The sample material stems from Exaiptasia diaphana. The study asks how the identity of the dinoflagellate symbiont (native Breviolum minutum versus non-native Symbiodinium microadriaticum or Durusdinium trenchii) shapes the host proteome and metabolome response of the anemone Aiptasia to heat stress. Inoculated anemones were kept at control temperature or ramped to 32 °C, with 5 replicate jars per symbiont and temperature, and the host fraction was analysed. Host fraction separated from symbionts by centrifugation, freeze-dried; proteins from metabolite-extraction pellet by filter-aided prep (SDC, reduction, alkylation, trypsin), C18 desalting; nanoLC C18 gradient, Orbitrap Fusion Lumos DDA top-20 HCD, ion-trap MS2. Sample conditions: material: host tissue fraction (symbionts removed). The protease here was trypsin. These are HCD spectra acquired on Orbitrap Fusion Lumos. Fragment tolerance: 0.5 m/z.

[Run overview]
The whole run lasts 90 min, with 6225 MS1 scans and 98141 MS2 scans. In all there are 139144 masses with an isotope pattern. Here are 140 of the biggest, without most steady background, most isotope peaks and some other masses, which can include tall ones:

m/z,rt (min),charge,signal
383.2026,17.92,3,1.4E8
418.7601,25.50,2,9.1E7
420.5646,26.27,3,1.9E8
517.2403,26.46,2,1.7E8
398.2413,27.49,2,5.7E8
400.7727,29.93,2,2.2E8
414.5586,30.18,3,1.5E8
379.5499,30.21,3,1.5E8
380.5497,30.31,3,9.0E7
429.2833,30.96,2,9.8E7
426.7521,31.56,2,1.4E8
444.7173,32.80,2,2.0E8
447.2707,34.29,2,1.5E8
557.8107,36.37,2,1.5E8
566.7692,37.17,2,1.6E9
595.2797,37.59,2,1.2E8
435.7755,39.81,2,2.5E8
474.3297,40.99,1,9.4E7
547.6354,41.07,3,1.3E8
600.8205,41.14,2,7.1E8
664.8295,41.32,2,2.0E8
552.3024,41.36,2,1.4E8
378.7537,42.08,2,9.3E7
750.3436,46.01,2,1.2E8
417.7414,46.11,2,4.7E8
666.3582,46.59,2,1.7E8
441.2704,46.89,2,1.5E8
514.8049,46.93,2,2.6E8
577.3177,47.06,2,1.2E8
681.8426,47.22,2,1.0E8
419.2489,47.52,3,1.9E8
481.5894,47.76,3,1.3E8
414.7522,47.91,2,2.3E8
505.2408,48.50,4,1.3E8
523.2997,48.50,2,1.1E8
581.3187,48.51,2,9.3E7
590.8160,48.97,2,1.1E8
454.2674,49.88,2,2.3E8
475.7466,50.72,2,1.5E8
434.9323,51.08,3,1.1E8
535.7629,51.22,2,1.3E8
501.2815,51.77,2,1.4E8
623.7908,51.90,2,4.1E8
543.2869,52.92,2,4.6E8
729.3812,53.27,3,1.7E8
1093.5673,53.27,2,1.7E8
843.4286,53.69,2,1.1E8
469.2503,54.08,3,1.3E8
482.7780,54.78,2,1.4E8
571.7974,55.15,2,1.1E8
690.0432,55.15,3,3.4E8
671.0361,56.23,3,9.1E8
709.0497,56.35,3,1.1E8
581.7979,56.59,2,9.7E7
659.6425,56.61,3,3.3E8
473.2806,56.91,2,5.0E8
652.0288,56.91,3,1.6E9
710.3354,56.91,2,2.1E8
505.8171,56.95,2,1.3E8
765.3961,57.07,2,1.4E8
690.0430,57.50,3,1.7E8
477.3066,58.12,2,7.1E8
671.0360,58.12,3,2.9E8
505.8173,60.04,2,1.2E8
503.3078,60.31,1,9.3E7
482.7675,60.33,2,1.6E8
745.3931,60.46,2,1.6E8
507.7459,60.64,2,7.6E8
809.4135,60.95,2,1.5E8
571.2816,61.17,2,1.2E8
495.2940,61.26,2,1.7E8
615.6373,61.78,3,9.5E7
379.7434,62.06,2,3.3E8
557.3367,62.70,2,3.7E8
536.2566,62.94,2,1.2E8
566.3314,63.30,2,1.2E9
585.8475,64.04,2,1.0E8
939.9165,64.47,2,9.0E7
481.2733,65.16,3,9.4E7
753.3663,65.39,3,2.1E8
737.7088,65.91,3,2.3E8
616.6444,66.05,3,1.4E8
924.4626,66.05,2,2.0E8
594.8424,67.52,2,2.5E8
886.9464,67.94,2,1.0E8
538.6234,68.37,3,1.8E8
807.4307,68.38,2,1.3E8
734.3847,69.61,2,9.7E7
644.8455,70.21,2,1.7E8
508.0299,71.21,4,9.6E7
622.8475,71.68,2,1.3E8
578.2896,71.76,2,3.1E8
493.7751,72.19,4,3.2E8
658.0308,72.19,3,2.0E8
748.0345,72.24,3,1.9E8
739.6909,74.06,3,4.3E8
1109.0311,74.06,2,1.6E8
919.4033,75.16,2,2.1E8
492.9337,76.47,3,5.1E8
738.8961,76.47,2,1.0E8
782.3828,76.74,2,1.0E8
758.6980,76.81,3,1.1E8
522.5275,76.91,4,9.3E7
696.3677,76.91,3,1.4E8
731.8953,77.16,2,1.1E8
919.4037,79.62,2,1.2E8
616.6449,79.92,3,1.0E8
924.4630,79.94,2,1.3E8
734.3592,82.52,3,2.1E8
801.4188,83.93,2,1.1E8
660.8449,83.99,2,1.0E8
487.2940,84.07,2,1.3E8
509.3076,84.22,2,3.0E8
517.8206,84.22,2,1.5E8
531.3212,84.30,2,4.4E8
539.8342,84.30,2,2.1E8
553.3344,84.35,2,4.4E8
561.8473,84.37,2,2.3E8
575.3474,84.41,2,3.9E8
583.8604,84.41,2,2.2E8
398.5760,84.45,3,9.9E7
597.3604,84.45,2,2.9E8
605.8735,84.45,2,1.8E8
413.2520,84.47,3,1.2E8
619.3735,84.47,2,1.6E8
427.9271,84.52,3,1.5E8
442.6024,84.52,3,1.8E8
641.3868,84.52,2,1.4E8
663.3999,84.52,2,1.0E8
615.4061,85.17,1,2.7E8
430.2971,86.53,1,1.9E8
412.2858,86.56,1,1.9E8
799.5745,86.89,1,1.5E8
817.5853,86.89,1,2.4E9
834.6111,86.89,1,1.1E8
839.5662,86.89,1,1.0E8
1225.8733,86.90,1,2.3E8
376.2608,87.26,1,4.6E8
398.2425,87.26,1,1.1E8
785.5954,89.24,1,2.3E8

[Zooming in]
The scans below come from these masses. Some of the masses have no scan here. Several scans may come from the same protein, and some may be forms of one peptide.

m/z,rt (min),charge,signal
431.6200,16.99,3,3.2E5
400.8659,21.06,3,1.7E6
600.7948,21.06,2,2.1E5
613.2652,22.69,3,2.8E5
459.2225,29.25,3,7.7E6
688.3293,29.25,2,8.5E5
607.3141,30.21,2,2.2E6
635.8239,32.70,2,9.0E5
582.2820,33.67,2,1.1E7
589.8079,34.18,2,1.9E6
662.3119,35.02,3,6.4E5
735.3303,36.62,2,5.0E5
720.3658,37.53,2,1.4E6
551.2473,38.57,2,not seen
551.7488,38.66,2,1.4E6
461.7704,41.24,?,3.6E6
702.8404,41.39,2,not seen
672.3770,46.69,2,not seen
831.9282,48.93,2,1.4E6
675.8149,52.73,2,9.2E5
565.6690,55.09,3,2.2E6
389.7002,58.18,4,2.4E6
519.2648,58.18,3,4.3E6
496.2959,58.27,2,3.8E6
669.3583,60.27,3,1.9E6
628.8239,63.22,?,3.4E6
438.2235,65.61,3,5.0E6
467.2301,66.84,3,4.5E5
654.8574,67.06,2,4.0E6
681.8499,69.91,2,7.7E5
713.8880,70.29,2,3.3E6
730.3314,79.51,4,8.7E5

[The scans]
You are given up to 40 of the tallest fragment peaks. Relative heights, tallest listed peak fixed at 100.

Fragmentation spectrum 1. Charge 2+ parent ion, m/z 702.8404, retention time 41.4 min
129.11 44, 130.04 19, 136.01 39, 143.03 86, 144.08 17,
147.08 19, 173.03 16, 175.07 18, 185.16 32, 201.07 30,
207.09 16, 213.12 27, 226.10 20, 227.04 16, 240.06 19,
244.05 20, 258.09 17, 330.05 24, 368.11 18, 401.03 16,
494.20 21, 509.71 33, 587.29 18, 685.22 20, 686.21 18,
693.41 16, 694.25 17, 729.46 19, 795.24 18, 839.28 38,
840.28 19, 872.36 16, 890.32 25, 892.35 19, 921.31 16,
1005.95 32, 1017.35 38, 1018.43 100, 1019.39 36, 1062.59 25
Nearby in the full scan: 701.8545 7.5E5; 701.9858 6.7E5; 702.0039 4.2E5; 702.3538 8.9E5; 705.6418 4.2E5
Matches: unassigned

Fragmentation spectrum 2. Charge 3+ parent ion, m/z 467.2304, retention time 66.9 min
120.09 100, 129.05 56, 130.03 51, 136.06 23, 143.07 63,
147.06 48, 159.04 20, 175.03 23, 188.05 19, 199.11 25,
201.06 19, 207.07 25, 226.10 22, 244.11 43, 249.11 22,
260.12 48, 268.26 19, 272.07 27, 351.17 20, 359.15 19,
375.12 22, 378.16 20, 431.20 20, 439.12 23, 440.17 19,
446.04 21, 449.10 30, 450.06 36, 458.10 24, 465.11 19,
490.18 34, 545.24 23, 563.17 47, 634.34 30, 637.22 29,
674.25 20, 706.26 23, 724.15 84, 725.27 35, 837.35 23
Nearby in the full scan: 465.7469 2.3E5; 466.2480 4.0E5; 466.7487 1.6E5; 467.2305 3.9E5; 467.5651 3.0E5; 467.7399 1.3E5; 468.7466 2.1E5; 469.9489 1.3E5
Matches:
- DKDGFISFDDLK (99%)
From: EF-hand domain-containing protein (A0A913Y9Z7)
Labelled peaks: 147.06 -> y1 +K; 260.12 -> y2 +L; 375.12 -> y3 +D; 188.05 -> y3^2; 490.18 -> y4 +D; 637.22 -> y5 +F; 724.15 -> y6 +S; 837.35 -> y7 +I; 244.11 -> b2 +DK; 359.15 -> b3 +D; 563.17 -> b5 +GF; 129.05 -> y1-H2O; 706.26 -> y6-H2O; 226.10 -> b2-H2O; 545.24 -> b5-H2O; 120.09 -> imm. F; 725.27 -> y6 13C

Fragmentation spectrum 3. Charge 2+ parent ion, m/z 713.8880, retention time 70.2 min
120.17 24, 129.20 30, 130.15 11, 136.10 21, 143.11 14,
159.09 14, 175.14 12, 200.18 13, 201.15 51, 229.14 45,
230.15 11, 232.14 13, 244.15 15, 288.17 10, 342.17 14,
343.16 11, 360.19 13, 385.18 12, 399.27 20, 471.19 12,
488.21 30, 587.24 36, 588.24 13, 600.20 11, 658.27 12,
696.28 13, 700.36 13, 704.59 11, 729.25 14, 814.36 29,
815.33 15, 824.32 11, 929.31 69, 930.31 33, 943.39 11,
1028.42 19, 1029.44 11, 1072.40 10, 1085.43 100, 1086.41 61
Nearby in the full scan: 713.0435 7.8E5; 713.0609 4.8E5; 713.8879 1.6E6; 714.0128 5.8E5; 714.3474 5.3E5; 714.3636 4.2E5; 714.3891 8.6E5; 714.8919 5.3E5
Matches:
- DLIGVDNLVQQGR (99%)
From: DH domain-containing protein (A0A913XGA4)
Labelled peaks: 175.14 -> y1 +R; 232.14 -> y2 +G; 360.19 -> y3 +Q; 488.21 -> y4 +Q; 587.24 -> y5 +V; 700.36 -> y6 +L; 814.36 -> y7 +N; 929.31 -> y8 +D; 1028.42 -> y9 +V; 1085.43 -> y10 +G; 229.14 -> b2 +DL; 342.17 -> b3 +I; 399.27 -> b4 +G; 471.19 -> y4-NH3; 201.15 -> a2; 588.24 -> y5 13C; 815.33 -> y7 13C; 930.31 -> y8 13C; 1029.44 -> y9 13C; 1086.41 -> y10 13C

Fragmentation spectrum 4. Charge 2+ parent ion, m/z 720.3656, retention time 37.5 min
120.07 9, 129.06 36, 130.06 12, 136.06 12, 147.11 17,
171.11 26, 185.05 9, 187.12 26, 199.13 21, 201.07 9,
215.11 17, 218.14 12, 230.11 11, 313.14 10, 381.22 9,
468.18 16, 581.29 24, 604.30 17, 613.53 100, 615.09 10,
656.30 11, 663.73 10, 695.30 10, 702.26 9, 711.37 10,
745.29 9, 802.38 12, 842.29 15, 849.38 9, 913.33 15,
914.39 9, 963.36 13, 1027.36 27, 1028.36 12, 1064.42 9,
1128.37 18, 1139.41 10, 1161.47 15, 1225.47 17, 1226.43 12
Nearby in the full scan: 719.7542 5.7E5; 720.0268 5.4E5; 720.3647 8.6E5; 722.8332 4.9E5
Matches:
- ITPTNAM[Oxidation]NISYAK (99%)
From: RRM domain-containing protein (A0A913WUW0)
Labelled peaks: 147.11 -> y1 +K; 218.14 -> y2 +A; 381.22 -> y3 +Y; 468.18 -> y4 +S; 581.29 -> y5 +I; 695.30 -> y6 +N; 842.29 -> y7 +M[Oxidation]; 913.33 -> y8 +A; 1027.36 -> y9 +N; 1128.37 -> y10 +T; 1225.47 -> y11 +P; 613.53 -> y11^2; 663.73 -> y12^2 +T; 215.11 -> b2 +IT; 745.29 -> b7; 129.06 -> y1-H2O; 201.07 -> y2-NH3; 187.12 -> a2; 711.37 -> precursor-H2O^2; 136.06 -> imm. Y; 914.39 -> y8 13C; 1028.36 -> y9 13C; 1226.43 -> y11 13C

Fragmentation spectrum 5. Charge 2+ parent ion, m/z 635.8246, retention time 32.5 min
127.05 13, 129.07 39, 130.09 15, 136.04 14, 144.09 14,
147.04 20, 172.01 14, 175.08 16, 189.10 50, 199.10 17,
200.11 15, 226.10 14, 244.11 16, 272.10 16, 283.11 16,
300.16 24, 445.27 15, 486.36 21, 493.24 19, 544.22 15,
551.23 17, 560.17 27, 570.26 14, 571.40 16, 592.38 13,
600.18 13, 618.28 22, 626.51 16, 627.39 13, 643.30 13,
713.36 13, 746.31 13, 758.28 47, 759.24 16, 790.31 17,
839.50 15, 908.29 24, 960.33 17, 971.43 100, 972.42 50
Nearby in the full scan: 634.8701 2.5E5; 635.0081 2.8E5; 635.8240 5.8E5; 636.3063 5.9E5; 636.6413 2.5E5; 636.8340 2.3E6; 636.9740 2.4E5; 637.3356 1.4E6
Matches:
- [Carbamidomethyl]-NQPGASVDLNAK (85%)
From: Choline transporter-like protein (A0A913Y9E9)
Labelled peaks: 147.04 -> y1 +K; 445.27 -> y4 +LNA; 560.17 -> y5 +D; 746.31 -> y7 +SV; 971.43 -> y10 +PGA; 486.36 -> y10^2; 172.01 -> b1 +[Carbamidomethyl]-N; 300.16 -> b2 +Q; 129.07 -> y1-H2O; 283.11 -> b2-NH3; 144.09 -> a1; 272.10 -> a2; 972.42 -> y10 13C

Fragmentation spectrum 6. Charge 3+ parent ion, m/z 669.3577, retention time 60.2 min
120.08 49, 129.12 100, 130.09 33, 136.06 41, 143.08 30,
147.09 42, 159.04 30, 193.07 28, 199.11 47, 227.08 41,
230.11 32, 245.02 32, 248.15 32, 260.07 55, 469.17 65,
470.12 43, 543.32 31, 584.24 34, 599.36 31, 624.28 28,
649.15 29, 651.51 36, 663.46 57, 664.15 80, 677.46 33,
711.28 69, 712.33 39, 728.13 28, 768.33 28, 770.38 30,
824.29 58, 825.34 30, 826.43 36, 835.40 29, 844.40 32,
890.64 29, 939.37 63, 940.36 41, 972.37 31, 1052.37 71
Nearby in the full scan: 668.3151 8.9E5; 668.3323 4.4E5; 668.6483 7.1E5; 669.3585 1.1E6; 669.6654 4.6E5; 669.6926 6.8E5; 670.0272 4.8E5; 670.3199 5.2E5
Matches:
- VKENLLANGQDLSNYVTK (99%)
From: V-type proton ATPase subunit C (A0A913XYD3)
Labelled peaks: 147.09 -> y1 +K; 248.15 -> y2 +T; 624.28 -> y5 +NYV; 711.28 -> y6 +S; 824.29 -> y7 +L; 939.37 -> y8 +D; 584.24 -> b5; 768.33 -> b7 or y14^2; 663.46 -> precursor-H2O^3; 136.06 -> imm. Y; 712.33 -> y6 13C; 940.36 -> y8 13C

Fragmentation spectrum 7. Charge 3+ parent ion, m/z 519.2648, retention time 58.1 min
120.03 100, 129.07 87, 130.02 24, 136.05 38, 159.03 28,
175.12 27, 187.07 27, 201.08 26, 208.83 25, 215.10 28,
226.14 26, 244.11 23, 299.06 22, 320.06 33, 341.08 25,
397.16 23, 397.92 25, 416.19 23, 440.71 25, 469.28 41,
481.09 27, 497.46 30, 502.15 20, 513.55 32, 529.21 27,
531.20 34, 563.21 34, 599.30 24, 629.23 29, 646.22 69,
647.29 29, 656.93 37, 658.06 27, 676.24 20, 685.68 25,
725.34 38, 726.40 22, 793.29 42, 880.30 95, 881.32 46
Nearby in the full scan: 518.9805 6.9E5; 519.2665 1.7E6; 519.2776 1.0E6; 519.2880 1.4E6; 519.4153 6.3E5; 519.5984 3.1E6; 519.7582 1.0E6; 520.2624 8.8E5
Compared with scan 2, the neutral mass is about 156.10 Da heavier. The peaks in common include scan 2's b2 and b5. Shifted by that mass: scan 2's y2 to 416.19 (y3 here), y3 to 531.20 (y4 here), y4 to 646.22 (y5 here), y5 to 793.29 (y6 here), y6 to 880.30 (y7 here).
Matches:
- DKDGFISFDDLKR (99%)
From: EF-hand domain-containing protein (A0A913Y9Z7)
Labelled peaks: 175.12 -> y1 +R; 416.19 -> y3 +LK; 531.20 -> y4 +D; 646.22 -> y5 +D; 793.29 -> y6 +F; 397.16 -> y6^2; 880.30 -> y7 +S; 440.71 -> y7^2; 497.46 -> y8^2 +I; 599.30 -> y10^2 +GF; 656.93 -> y11^2 +D; 481.09 -> y12^3 +K; 244.11 -> b2 +DK; 563.21 -> b5 +DGF; 676.24 -> b6 +I; 629.23 -> y5-NH3; 341.08 -> b3-H2O; 208.83 -> y3^2 or b4^2; 120.03 -> imm. F; 647.29 -> y5 13C; 881.32 -> y7 13C

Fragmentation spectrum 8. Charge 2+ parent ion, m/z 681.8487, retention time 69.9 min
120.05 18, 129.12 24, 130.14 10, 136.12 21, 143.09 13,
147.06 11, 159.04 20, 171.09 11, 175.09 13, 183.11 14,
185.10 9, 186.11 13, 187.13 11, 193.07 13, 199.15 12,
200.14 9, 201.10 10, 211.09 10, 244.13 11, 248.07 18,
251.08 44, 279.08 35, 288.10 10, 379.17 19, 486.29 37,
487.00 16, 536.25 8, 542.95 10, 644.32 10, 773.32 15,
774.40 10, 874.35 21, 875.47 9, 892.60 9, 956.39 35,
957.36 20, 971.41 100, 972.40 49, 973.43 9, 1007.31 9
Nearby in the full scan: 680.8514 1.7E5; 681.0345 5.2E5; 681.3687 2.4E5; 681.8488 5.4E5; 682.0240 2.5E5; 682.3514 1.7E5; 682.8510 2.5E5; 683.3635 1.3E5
Matches:
- DYLPTEQDLLR (99%)
From: Guanine nucleotide-binding protein G(s) subunit alpha (A0A913XWL5)
Labelled peaks: 175.09 -> y1 +R; 288.10 -> y2 +L; 644.32 -> y5 +QDL; 773.32 -> y6 +E; 874.35 -> y7 +T; 971.41 -> y8 +P; 486.29 -> y8^2; 542.95 -> y9^2 +L; 279.08 -> b2 +DY; 251.08 -> a2; 136.12 -> imm. Y; 875.47 -> y7 13C; 972.40 -> y8 13C

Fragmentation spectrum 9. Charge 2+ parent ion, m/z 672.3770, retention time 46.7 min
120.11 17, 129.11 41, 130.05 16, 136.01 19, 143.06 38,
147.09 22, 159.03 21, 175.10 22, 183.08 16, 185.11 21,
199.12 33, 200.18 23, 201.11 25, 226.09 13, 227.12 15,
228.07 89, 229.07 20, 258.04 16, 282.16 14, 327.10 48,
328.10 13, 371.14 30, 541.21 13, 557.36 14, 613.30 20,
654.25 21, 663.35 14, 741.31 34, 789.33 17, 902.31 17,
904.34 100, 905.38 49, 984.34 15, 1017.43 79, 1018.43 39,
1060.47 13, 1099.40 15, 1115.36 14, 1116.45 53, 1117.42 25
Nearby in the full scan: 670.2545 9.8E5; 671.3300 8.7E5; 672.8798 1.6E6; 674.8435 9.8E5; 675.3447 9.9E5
Matches:
- INVLYQNQPVR (99%)
From: Calponin-homology (CH) domain-containing protein (A0A913XDK4)
Labelled peaks: 175.10 -> y1 +R; 371.14 -> y3 +PV; 613.30 -> y5 +NQ; 741.31 -> y6 +Q; 904.34 -> y7 +Y; 1017.43 -> y8 +L; 1116.45 -> y9 +V; 228.07 -> b2 +IN; 327.10 -> b3 +V; 1099.40 -> y9-NH3; 663.35 -> precursor-H2O^2; 136.01 -> imm. Y; 905.38 -> y7 13C; 1018.43 -> y8 13C; 1117.42 -> y9 13C

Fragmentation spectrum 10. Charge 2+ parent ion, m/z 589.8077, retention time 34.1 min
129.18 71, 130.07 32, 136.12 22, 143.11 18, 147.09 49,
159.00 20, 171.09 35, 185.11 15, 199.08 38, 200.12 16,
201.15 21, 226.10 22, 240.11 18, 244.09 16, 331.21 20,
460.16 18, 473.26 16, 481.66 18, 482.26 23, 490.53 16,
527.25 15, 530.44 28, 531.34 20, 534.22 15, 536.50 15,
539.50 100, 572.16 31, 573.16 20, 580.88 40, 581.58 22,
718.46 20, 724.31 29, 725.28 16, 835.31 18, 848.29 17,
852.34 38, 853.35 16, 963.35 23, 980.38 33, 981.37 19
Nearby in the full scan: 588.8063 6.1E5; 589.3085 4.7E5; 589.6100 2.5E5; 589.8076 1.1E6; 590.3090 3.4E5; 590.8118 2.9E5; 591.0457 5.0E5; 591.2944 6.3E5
Matches:
- TPQQTYEALK (99%)
From: V-type proton ATPase subunit C (A0A913XYD3)
Labelled peaks: 147.09 -> y1 +K; 331.21 -> y3 +AL; 460.16 -> y4 +E; 724.31 -> y6 +TY; 852.34 -> y7 +Q; 980.38 -> y8 +Q; 539.50 -> y9^2 +P; 199.08 -> b2 +TP; 848.29 -> b7; 171.09 -> a2; 580.88 -> precursor-H2O^2; 136.12 -> imm. Y; 725.28 -> y6 13C; 853.35 -> y7 13C; 981.37 -> y8 13C

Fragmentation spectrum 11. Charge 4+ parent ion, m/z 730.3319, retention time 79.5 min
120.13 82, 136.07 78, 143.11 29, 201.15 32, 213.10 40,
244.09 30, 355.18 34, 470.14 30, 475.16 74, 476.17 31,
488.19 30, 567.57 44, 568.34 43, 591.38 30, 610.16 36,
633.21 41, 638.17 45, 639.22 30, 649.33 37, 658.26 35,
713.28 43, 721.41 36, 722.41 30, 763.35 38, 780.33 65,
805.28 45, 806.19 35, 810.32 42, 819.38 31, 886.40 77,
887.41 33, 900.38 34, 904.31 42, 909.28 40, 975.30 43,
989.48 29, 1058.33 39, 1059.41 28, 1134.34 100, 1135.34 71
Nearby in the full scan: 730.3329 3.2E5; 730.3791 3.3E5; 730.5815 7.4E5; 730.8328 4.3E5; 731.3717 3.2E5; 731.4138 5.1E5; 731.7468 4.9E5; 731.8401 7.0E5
Matches:
- FDYIHEVATAPDFDYPQEFYDHAK (90%)
From: Guanine nucleotide-binding protein G(s) subunit alpha (A0A913XWL5)
Labelled peaks: 355.18 -> y3 +HAK; 470.14 -> y4 +D; 633.21 -> y5 +Y; 909.28 -> y7 +EF; 1134.34 -> y9 +PQ; 649.33 -> y10^2 +Y; 886.40 -> y14^2; 591.38 -> y14^3; 805.28 -> b6; 904.31 -> b7 +V; 975.30 -> b8 +A; 488.19 -> b8^2; 780.33 -> y6 or y12^2; 120.13 -> imm. F; 136.07 -> imm. Y; 1135.34 -> y9 13C

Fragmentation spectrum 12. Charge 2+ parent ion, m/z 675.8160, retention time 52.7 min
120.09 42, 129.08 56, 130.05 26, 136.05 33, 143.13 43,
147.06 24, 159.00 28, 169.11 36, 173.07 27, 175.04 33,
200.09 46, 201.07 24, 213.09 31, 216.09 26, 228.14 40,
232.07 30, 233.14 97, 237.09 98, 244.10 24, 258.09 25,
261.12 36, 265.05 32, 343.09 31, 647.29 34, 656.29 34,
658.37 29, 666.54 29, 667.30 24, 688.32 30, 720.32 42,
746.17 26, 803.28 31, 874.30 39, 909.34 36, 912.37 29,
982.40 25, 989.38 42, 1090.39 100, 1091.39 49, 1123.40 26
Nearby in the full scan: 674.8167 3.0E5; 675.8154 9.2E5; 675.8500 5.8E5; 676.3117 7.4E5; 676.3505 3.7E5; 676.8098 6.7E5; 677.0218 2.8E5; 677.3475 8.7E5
Matches:
- M[Oxidation]ITDADIDLDGR (99%)
From: EF-hand domain-containing protein (A0A913Y9Z7)
Labelled peaks: 175.04 -> y1 +R; 232.07 -> y2 +G; 688.32 -> y6; 803.28 -> y7 +D; 874.30 -> y8 +A; 989.38 -> y9 +D; 1090.39 -> y10 +T; 261.12 -> b2 +M[Oxidation]I; 120.09 -> a1; 233.14 -> a2; 666.54 -> precursor-H2O^2; 1091.39 -> y10 13C

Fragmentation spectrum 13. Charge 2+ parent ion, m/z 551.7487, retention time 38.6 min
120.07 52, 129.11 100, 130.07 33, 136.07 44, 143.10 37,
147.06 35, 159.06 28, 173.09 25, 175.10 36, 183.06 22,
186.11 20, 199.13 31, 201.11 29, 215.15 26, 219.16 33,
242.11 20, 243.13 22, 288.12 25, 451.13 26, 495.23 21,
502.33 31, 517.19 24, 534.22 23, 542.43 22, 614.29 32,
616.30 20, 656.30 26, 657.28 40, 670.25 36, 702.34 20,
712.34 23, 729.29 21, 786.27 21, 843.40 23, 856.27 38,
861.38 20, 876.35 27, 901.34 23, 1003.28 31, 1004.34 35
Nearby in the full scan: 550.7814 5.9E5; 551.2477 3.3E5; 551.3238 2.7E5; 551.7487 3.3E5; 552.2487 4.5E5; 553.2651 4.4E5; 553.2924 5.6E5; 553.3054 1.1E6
Matches:
- EADGDYYLR with an M+1 precursor (99%)
From: Calponin-homology (CH) domain-containing protein (A0A913XDK4)
Labelled peaks: 175.10 -> y1 +R; 614.29 -> y4 +YYL; 729.29 -> y5 +D; 786.27 -> y6 +G; 901.34 -> y7 +D; 201.11 -> b2 +EA; 712.34 -> y5-NH3; 183.06 -> b2-H2O; 173.09 -> a2; 288.12 -> y2 or a3; 451.13 -> y3 or y7^2; 542.43 -> precursor-H2O^2; 136.07 -> imm. Y

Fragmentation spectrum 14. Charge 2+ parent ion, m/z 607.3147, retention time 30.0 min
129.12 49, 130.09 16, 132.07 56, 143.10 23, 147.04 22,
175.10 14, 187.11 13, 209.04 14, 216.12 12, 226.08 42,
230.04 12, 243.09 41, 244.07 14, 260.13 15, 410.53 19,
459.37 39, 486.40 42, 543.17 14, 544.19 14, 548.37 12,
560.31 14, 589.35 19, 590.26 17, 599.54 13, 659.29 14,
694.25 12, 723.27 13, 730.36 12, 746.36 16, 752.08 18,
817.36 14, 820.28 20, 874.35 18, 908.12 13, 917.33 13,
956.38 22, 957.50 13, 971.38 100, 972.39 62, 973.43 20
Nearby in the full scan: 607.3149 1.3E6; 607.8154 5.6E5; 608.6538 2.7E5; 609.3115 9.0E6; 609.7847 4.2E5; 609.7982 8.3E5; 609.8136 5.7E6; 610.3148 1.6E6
Relative to scan 5, the neutral mass is about 57.02 Da lighter. Shared peaks include scan 5's y1, y5, y7, y10 and y10^2. Shifted by that mass: that scan's b2 to 243.09.
Matches:
- NQPGASVDLNAK (99%)
From: Choline transporter-like protein (A0A913Y9E9)
Labelled peaks: 147.04 -> y1 +K; 560.31 -> y5; 659.29 -> y6 +V; 746.36 -> y7 +S; 817.36 -> y8 +A; 874.35 -> y9 +G; 971.38 -> y10 +P; 486.40 -> y10^2; 243.09 -> b2 +NQ; 129.12 -> y1-H2O; 543.17 -> y5-NH3; 226.08 -> b2-NH3; 972.39 -> y10 13C

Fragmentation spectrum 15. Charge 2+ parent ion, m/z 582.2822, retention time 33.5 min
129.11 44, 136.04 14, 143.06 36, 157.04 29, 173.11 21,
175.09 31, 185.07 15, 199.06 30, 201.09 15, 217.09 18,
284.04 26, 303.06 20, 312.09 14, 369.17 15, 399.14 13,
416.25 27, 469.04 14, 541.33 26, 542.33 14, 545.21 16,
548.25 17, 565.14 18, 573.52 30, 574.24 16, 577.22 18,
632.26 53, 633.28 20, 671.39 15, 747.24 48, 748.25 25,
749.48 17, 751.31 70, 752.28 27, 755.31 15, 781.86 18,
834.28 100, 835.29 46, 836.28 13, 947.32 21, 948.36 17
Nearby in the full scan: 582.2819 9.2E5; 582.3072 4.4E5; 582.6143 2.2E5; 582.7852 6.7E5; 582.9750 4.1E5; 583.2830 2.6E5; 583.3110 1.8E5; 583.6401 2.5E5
Matches:
- ESLSDSELQR (99%)
From: EF-hand domain-containing protein (A0A913Y9Z7)
Labelled peaks: 175.09 -> y1 +R; 303.06 -> y2 +Q; 416.25 -> y3 +L; 545.21 -> y4 +E; 632.26 -> y5 +S; 747.24 -> y6 +D; 834.28 -> y7 +S; 947.32 -> y8 +L; 217.09 -> b2 +ES; 157.04 -> y1-H2O; 199.06 -> b2-H2O; 312.09 -> b3-H2O; 399.14 -> b4-H2O or y3-NH3; 573.52 -> precursor-H2O^2; 633.28 -> y5 13C; 835.29 -> y7 13C; 948.36 -> y8 13C

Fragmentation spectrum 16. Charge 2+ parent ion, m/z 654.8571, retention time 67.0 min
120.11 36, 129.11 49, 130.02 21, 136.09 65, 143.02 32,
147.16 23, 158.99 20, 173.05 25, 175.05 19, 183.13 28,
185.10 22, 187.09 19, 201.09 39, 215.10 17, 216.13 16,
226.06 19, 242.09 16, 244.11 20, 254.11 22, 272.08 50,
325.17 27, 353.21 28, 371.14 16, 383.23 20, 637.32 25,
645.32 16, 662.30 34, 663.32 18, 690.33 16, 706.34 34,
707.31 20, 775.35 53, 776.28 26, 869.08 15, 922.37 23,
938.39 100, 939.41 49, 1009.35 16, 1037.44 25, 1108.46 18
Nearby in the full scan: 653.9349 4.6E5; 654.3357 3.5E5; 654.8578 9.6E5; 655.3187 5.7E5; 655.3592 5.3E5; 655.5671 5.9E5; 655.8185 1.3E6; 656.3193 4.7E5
Matches:
- EAAVYLTDLVSK (99%)
From: Delta-aiptatoxin-Adi1a (E3P6S4)
Labelled peaks: 147.16 -> y1 +K; 662.30 -> y6; 775.35 -> y7 +L; 938.39 -> y8 +Y; 1037.44 -> y9 +V; 1108.46 -> y10 +A; 201.09 -> b2 +EA; 272.08 -> b3 +A; 371.14 -> b4 +V; 129.11 -> y1-H2O; 645.32 -> y6-NH3; 183.13 -> b2-H2O; 254.11 -> b3-H2O; 353.21 -> b4-H2O; 173.05 -> a2; 244.11 -> a3; 136.09 -> imm. Y; 663.32 -> y6 13C; 776.28 -> y7 13C; 939.41 -> y8 13C

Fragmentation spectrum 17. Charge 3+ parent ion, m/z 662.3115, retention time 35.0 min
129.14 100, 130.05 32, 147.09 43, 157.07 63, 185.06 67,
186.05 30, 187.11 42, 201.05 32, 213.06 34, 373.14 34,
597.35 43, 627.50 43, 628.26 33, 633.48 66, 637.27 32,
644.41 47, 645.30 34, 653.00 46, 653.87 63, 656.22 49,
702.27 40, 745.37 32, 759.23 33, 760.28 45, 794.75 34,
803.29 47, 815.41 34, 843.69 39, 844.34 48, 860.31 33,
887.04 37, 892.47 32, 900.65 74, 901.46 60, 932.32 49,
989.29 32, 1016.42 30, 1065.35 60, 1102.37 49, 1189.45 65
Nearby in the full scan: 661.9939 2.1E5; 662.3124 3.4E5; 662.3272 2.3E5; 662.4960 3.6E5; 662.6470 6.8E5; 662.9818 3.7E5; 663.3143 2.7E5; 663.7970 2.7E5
Matches:
- SPNGC[Carbamidomethyl]YLKGEQNGTFNAK (90%)
From: Fascin (A0A913XDN7)
Labelled peaks: 147.09 -> y1 +K; 637.27 -> y6; 1065.35 -> y10; 597.35 -> y11^2 +K; 653.87 -> y12^2 +L; 815.41 -> y14^2 +C[Carbamidomethyl]Y; 844.34 -> y15^2 +G; 633.48 -> y17^3 +PN; 185.06 -> b2 +SP; 129.14 -> y1-H2O; 157.07 -> a2

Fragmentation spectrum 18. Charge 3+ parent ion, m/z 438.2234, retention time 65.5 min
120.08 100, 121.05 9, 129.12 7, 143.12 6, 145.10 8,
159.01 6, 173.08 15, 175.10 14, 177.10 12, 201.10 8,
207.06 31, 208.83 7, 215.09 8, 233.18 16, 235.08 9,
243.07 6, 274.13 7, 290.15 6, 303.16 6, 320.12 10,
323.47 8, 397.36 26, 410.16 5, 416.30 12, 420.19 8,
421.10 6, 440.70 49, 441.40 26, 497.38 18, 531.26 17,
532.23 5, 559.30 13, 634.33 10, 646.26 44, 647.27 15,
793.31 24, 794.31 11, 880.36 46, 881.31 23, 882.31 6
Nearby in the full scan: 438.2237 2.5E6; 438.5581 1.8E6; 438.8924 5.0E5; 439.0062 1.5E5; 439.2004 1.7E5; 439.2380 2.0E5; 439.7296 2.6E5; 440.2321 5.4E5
Against scan 7, this peptide measures about 243.12 Da lighter. Recurring here: that scan's y3, y4, y5, y6, y6^2, y7, y7^2 and y8^2. Moved by the same mass: that scan's b5 to 320.12 (b3 here).
Matches:
- DGFISFDDLKR (99%)
From: EF-hand domain-containing protein (A0A913Y9Z7)
Labelled peaks: 175.10 -> y1 +R; 303.16 -> y2 +K; 416.30 -> y3 +L; 208.83 -> y3^2; 531.26 -> y4 +D; 646.26 -> y5 +D; 793.31 -> y6 +F; 397.36 -> y6^2; 880.36 -> y7 +S; 440.70 -> y7^2; 497.38 -> y8^2 +I; 173.08 -> b2 +DG; 320.12 -> b3 +F; 145.10 -> a2; 120.08 -> imm. F; 532.23 -> y4 13C; 647.27 -> y5 13C; 794.31 -> y6 13C; 881.31 -> y7 13C

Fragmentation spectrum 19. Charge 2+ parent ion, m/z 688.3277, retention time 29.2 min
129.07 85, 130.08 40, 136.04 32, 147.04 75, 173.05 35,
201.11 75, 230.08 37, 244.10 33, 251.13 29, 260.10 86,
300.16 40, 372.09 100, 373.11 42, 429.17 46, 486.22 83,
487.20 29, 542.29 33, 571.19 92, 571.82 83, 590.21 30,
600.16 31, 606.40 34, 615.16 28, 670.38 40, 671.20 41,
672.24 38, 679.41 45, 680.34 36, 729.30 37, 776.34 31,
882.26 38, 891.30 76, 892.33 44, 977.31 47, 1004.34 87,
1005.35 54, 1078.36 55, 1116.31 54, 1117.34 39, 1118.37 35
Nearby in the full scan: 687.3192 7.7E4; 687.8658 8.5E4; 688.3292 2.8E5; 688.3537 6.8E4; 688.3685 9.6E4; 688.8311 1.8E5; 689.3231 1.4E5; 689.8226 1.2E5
Matches:
- YAHLDEGSQDIK (99%)
From: Fascin (A0A913XDN7)
Labelled peaks: 147.04 -> y1 +K; 260.10 -> y2 +I; 590.21 -> y5 +SQD; 776.34 -> y7 +EG; 891.30 -> y8 +D; 1004.34 -> y9 +L; 571.19 -> y10^2 +H; 372.09 -> b3 +YAH; 600.16 -> b5 +LD; 729.30 -> b6 +E; 1116.31 -> b10; 615.16 -> b11^2 +I; 129.07 -> y1-H2O; 679.41 -> precursor-H2O^2; 892.33 -> y8 13C; 1005.35 -> y9 13C; 1117.34 -> b10 13C

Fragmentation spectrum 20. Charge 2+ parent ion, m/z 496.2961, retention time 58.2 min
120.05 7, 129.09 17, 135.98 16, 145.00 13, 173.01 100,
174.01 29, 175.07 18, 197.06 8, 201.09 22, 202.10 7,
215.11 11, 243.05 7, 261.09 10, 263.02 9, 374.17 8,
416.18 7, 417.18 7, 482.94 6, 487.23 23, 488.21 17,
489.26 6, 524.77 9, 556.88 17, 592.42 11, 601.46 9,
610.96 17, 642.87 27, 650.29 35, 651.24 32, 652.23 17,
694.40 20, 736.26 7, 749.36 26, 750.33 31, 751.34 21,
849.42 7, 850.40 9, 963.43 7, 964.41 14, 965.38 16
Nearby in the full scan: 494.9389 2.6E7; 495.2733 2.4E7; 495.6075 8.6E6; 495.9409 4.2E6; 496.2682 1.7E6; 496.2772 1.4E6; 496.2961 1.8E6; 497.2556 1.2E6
Matches:
- ELVYLLNK (90%)
From: Hypoxia up-regulated protein 1 (A0A913X5J7)
Labelled peaks: 261.09 -> y2 +NK; 374.17 -> y3 +L; 650.29 -> y5 +YL; 749.36 -> y6 +V; 129.09 -> y1-H2O; 215.11 -> a2; 135.98 -> imm. Y

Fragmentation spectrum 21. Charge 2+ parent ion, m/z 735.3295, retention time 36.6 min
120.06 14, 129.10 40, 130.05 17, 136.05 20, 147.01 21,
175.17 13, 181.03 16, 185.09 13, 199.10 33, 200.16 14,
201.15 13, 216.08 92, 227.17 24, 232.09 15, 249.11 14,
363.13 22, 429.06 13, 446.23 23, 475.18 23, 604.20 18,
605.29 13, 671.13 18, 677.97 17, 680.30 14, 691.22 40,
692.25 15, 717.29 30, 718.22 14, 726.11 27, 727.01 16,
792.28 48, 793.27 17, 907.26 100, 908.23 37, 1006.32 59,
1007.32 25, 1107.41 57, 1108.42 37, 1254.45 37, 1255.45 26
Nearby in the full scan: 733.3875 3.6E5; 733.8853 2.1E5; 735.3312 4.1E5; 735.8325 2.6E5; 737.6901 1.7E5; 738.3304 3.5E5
Matches:
- SQFTVDTSEGGEGR (99%)
From: Calponin-homology (CH) domain-containing protein (A0A913XDK4)
Labelled peaks: 175.17 -> y1 +R; 232.09 -> y2 +G; 475.18 -> y5 +GGE; 604.20 -> y6 +E; 691.22 -> y7 +S; 792.28 -> y8 +T; 907.26 -> y9 +D; 1006.32 -> y10 +V; 1107.41 -> y11 +T; 1254.45 -> y12 +F; 216.08 -> b2 +SQ; 363.13 -> b3 +F; 446.23 -> b4-H2O; 726.11 -> precursor-H2O^2; 120.06 -> imm. F; 692.25 -> y7 13C; 793.27 -> y8 13C; 908.23 -> y9 13C; 1007.32 -> y10 13C; 1108.42 -> y11 13C; 1255.45 -> y12 13C

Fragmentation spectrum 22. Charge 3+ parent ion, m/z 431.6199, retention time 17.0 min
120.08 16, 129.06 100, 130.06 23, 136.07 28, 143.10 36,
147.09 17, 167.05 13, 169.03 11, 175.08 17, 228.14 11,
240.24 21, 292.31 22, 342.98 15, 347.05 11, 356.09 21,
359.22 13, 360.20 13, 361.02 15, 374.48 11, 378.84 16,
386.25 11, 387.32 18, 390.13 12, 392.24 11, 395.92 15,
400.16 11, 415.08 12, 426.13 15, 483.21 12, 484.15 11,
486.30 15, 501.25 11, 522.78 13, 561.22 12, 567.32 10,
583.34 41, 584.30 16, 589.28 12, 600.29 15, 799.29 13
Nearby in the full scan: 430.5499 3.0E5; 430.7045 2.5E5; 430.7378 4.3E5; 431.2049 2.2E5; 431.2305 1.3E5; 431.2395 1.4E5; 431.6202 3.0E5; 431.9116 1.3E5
Matches:
- KKEPVKPVLVR (99%)
From: Hypoxia up-regulated protein 1 (A0A913X5J7)
Labelled peaks: 175.08 -> y1 +R; 387.32 -> y3 +LV; 486.30 -> y4 +V; 583.34 -> y5 +P; 292.31 -> y5^2; 129.06 -> b2^2 +KK; 386.25 -> b3 +E; 483.21 -> b4 +P; 240.24 -> b2-NH3; 356.09 -> b6^2 or y6^2; 584.30 -> y5 13C

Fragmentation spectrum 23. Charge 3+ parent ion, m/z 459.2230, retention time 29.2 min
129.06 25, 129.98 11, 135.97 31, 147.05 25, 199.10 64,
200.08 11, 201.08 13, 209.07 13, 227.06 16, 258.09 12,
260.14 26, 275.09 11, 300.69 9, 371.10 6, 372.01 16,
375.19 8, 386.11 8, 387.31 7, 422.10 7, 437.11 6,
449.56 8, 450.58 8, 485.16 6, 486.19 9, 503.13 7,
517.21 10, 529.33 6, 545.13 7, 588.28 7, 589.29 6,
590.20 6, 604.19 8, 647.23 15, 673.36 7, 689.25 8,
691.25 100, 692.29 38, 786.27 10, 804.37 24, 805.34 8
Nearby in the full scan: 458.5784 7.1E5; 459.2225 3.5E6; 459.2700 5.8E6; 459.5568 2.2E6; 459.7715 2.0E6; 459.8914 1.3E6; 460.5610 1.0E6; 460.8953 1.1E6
Same neutral mass as scan 19, at another charge and at about the same time. Recurring here: scan 19's b3, y1, y2 and y5.
Matches:
- YAHLDEGSQDIK (99%)
From: Fascin (A0A913XDN7)
Labelled peaks: 147.05 -> y1 +K; 260.14 -> y2 +I; 375.19 -> y3 +D; 503.13 -> y4 +Q; 590.20 -> y5 +S; 647.23 -> y6 +G; 372.01 -> b3 +YAH; 485.16 -> b4 +L; 300.69 -> b5^2 +D; 786.27 -> b7 +EG; 129.06 -> y1-H2O; 486.19 -> y4-NH3; 135.97 -> imm. Y

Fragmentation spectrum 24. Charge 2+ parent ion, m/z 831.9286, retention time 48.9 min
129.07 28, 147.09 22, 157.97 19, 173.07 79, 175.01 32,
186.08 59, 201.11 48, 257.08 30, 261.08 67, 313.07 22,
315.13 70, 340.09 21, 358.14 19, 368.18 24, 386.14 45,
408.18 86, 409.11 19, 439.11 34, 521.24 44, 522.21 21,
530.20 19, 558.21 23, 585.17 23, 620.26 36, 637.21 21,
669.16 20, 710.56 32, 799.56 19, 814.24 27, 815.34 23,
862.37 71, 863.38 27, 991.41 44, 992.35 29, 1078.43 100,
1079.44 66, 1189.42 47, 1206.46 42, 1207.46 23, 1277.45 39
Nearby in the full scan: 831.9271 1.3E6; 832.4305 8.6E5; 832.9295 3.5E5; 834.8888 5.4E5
Matches:
- TVNAAQSEGGQVIFGGK (99%)
From: aldehyde dehydrogenase (NAD(+)) (A0A913X1H5)
Labelled peaks: 147.09 -> y1 +K; 261.08 -> y3 +GG; 408.18 -> y4 +F; 521.24 -> y5 +I; 620.26 -> y6 +V; 862.37 -> y9 +GGQ; 991.41 -> y10 +E; 1078.43 -> y11 +S; 1206.46 -> y12 +Q; 1277.45 -> y13 +A; 201.11 -> b2 +TV; 315.13 -> b3 +N; 386.14 -> b4 +A; 585.17 -> b6 +AQ; 129.07 -> y1-H2O; 186.08 -> y2-H2O; 368.18 -> b4-H2O; 439.11 -> b5-H2O; 173.07 -> a2; 358.14 -> a4; 409.11 -> y4 13C; 522.21 -> y5 13C; 863.38 -> y9 13C; 992.35 -> y10 13C; 1079.44 -> y11 13C; 1207.46 -> y12 13C

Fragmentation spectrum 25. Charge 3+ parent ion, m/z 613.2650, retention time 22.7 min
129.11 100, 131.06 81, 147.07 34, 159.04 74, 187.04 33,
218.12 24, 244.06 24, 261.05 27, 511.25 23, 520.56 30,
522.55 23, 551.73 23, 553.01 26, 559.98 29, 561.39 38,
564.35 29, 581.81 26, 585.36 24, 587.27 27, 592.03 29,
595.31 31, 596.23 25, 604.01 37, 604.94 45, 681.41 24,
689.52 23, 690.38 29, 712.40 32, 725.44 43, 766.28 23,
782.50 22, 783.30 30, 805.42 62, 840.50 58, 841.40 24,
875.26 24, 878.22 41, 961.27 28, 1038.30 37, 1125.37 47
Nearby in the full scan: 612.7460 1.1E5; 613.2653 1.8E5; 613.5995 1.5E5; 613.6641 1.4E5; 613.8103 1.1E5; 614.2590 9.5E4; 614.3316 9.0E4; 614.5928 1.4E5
Matches:
- SADDAC[Carbamidomethyl]TNQYHSINNK (99%)
From: RRM domain-containing protein (A0A913WUY8)
Labelled peaks: 147.07 -> y1 +K; 261.05 -> y2 +N; 712.40 -> y6; 875.26 -> y7 +Y; 725.44 -> y12^2; 783.30 -> y13^2 +D; 522.55 -> y13^3; 840.50 -> y14^2 +D; 159.04 -> b2 +SA; 129.11 -> y1-H2O; 244.06 -> y2-NH3; 131.06 -> a2

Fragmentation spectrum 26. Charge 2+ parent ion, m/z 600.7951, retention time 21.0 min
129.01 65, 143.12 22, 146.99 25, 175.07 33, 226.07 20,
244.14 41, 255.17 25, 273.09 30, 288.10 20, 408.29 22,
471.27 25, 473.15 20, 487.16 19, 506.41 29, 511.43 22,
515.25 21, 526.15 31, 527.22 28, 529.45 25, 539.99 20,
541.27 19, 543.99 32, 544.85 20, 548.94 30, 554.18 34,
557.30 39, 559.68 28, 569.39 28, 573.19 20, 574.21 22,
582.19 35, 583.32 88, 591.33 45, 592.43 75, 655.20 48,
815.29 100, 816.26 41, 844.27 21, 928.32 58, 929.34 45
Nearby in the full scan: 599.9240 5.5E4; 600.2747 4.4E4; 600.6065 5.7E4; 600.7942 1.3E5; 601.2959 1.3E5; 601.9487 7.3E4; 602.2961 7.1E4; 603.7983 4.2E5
Matches:
- NGTIC[Carbamidomethyl]THELR (99%)
From: EF-hand domain-containing protein (A0A913Y9Z7)
Labelled peaks: 175.07 -> y1 +R; 288.10 -> y2 +L; 554.18 -> y4 +HE; 655.20 -> y5 +T; 815.29 -> y6 +C[Carbamidomethyl]; 408.29 -> y6^2; 928.32 -> y7 +I; 515.25 -> y8^2 +T; 543.99 -> y9^2 +G; 273.09 -> b3 +NGT; 506.41 -> y8-H2O^2; 816.26 -> y6 13C

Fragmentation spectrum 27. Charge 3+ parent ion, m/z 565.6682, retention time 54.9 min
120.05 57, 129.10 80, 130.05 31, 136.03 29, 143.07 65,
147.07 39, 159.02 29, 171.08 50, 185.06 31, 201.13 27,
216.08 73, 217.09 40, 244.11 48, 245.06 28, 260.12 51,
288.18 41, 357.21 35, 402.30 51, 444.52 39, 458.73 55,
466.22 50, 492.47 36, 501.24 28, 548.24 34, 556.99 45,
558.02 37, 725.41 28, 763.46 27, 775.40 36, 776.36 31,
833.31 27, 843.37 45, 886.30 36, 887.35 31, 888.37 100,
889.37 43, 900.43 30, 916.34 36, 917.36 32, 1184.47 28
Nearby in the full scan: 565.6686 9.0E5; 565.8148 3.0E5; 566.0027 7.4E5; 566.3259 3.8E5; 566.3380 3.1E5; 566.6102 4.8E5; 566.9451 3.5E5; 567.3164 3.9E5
Matches:
- VAIVKPGVPM[Oxidation]EIALNK (90%)
From: Hypoxia up-regulated protein 1 (A0A913X5J7)
Labelled peaks: 147.07 -> y1 +K; 466.22 -> y8^2; 1184.47 -> y11 +PGV; 171.08 -> b2 +VA; 775.40 -> b15^2; 129.10 -> y1-H2O; 143.07 -> a2

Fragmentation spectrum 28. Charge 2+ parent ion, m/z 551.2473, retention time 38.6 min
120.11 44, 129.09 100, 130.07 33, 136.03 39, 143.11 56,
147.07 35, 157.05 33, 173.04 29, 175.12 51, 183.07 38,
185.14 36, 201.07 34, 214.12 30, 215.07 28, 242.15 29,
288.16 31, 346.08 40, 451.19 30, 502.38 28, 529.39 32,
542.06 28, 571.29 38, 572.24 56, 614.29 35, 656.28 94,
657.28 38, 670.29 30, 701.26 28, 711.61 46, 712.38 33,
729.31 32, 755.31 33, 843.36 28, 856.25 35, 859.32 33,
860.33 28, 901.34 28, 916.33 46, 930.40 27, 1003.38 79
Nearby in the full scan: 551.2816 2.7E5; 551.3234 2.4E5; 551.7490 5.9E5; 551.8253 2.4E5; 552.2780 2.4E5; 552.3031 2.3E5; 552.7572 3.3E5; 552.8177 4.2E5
Matches:
- EADGDYYLR (99%)
From: Calponin-homology (CH) domain-containing protein (A0A913XDK4)
Labelled peaks: 175.12 -> y1 +R; 451.19 -> y3 +YL; 614.29 -> y4 +Y; 729.31 -> y5 +D; 901.34 -> y7 +DG; 201.07 -> b2 +EA; 157.05 -> y1-H2O; 183.07 -> b2-H2O; 173.04 -> a2; 288.16 -> y2 or a3; 542.06 -> precursor-H2O^2; 136.03 -> imm. Y

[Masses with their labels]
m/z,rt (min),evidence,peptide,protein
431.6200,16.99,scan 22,KKEPVKPVLVR,Hypoxia up-regulated protein 1 (A0A913X5J7)
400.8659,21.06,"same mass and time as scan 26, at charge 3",NGTIC[Carbamidomethyl]THELR,EF-hand domain-containing protein (A0A913Y9Z7)
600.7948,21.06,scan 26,NGTIC[Carbamidomethyl]THELR,EF-hand domain-containing protein (A0A913Y9Z7)
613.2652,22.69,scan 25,SADDAC[Carbamidomethyl]TNQYHSINNK,RRM domain-containing protein (A0A913WUY8)
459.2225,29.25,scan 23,YAHLDEGSQDIK,Fascin (A0A913XDN7)
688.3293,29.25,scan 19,YAHLDEGSQDIK,Fascin (A0A913XDN7)
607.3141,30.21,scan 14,NQPGASVDLNAK,Choline transporter-like protein (A0A913Y9E9)
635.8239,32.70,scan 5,[Carbamidomethyl]-NQPGASVDLNAK,Choline transporter-like protein (A0A913Y9E9)
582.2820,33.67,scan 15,ESLSDSELQR,EF-hand domain-containing protein (A0A913Y9Z7)
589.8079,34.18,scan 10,TPQQTYEALK,V-type proton ATPase subunit C (A0A913XYD3)
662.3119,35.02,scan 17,SPNGC[Carbamidomethyl]YLKGEQNGTFNAK,Fascin (A0A913XDN7)
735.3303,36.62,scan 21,SQFTVDTSEGGEGR,Calponin-homology (CH) domain-containing protein (A0A913XDK4)
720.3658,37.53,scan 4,ITPTNAM[Oxidation]NISYAK,RRM domain-containing protein (A0A913WUW0)
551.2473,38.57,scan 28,EADGDYYLR,Calponin-homology (CH) domain-containing protein (A0A913XDK4)
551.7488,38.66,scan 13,EADGDYYLR with an M+1 precursor,Calponin-homology (CH) domain-containing protein (A0A913XDK4)
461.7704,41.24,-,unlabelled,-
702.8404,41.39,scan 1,unlabelled,-
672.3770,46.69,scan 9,INVLYQNQPVR,Calponin-homology (CH) domain-containing protein (A0A913XDK4)
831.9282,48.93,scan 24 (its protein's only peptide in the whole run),TVNAAQSEGGQVIFGGK,aldehyde dehydrogenase (NAD(+)) (A0A913X1H5) (rests on one peptide)
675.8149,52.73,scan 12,M[Oxidation]ITDADIDLDGR,EF-hand domain-containing protein (A0A913Y9Z7)
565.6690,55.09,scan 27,VAIVKPGVPM[Oxidation]EIALNK,Hypoxia up-regulated protein 1 (A0A913X5J7)
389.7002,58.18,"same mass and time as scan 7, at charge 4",DKDGFISFDDLKR,EF-hand domain-containing protein (A0A913Y9Z7)
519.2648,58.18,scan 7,DKDGFISFDDLKR,EF-hand domain-containing protein (A0A913Y9Z7)
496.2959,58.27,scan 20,ELVYLLNK,Hypoxia up-regulated protein 1 (A0A913X5J7)
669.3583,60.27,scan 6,VKENLLANGQDLSNYVTK,V-type proton ATPase subunit C (A0A913XYD3)
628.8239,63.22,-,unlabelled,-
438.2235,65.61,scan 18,DGFISFDDLKR,EF-hand domain-containing protein (A0A913Y9Z7)
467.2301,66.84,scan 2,DKDGFISFDDLK,EF-hand domain-containing protein (A0A913Y9Z7)
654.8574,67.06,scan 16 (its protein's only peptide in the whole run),EAAVYLTDLVSK,Delta-aiptatoxin-Adi1a (E3P6S4) (rests on one peptide)
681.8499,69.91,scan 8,DYLPTEQDLLR,Guanine nucleotide-binding protein G(s) subunit alpha (A0A913XWL5)
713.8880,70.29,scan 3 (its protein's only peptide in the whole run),DLIGVDNLVQQGR,DH domain-containing protein (A0A913XGA4) (rests on one peptide)
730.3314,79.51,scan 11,FDYIHEVATAPDFDYPQEFYDHAK,Guanine nucleotide-binding protein G(s) subunit alpha (A0A913XWL5)

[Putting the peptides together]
- Scans 2, 7, 12, 15, 18 and 26: 6 peptides of EF-hand domain-containing protein (A0A913Y9Z7). These scans cover residues 57-66, 126-138 and 145-166 of its 180 residues.
- Scans 6 and 10: 2 peptides of V-type proton ATPase subunit C (A0A913XYD3). These scans cover residues 14-23 and 85-102 of its 382 residues.
- Scans 8 and 11: 2 peptides of Guanine nucleotide-binding protein G(s) subunit alpha (A0A913XWL5). These scans cover residues 110-133 and 171-181 of its 376 residues.
- Scans 9, 13, 21 and 28: 3 peptides of Calponin-homology (CH) domain-containing protein (A0A913XDK4). These scans cover residues 725-735, 990-998 and 1351-1364 of its 1644 residues.
- Scans 17, 19 and 23: 2 peptides of Fascin (A0A913XDN7). These scans cover residues 140-151 and 451-468 of its 480 residues.
- Scans 20, 22 and 27: 3 peptides of Hypoxia up-regulated protein 1 (A0A913X5J7). These scans cover residues 43-58, 704-714 and 919-926 of its 1037 residues.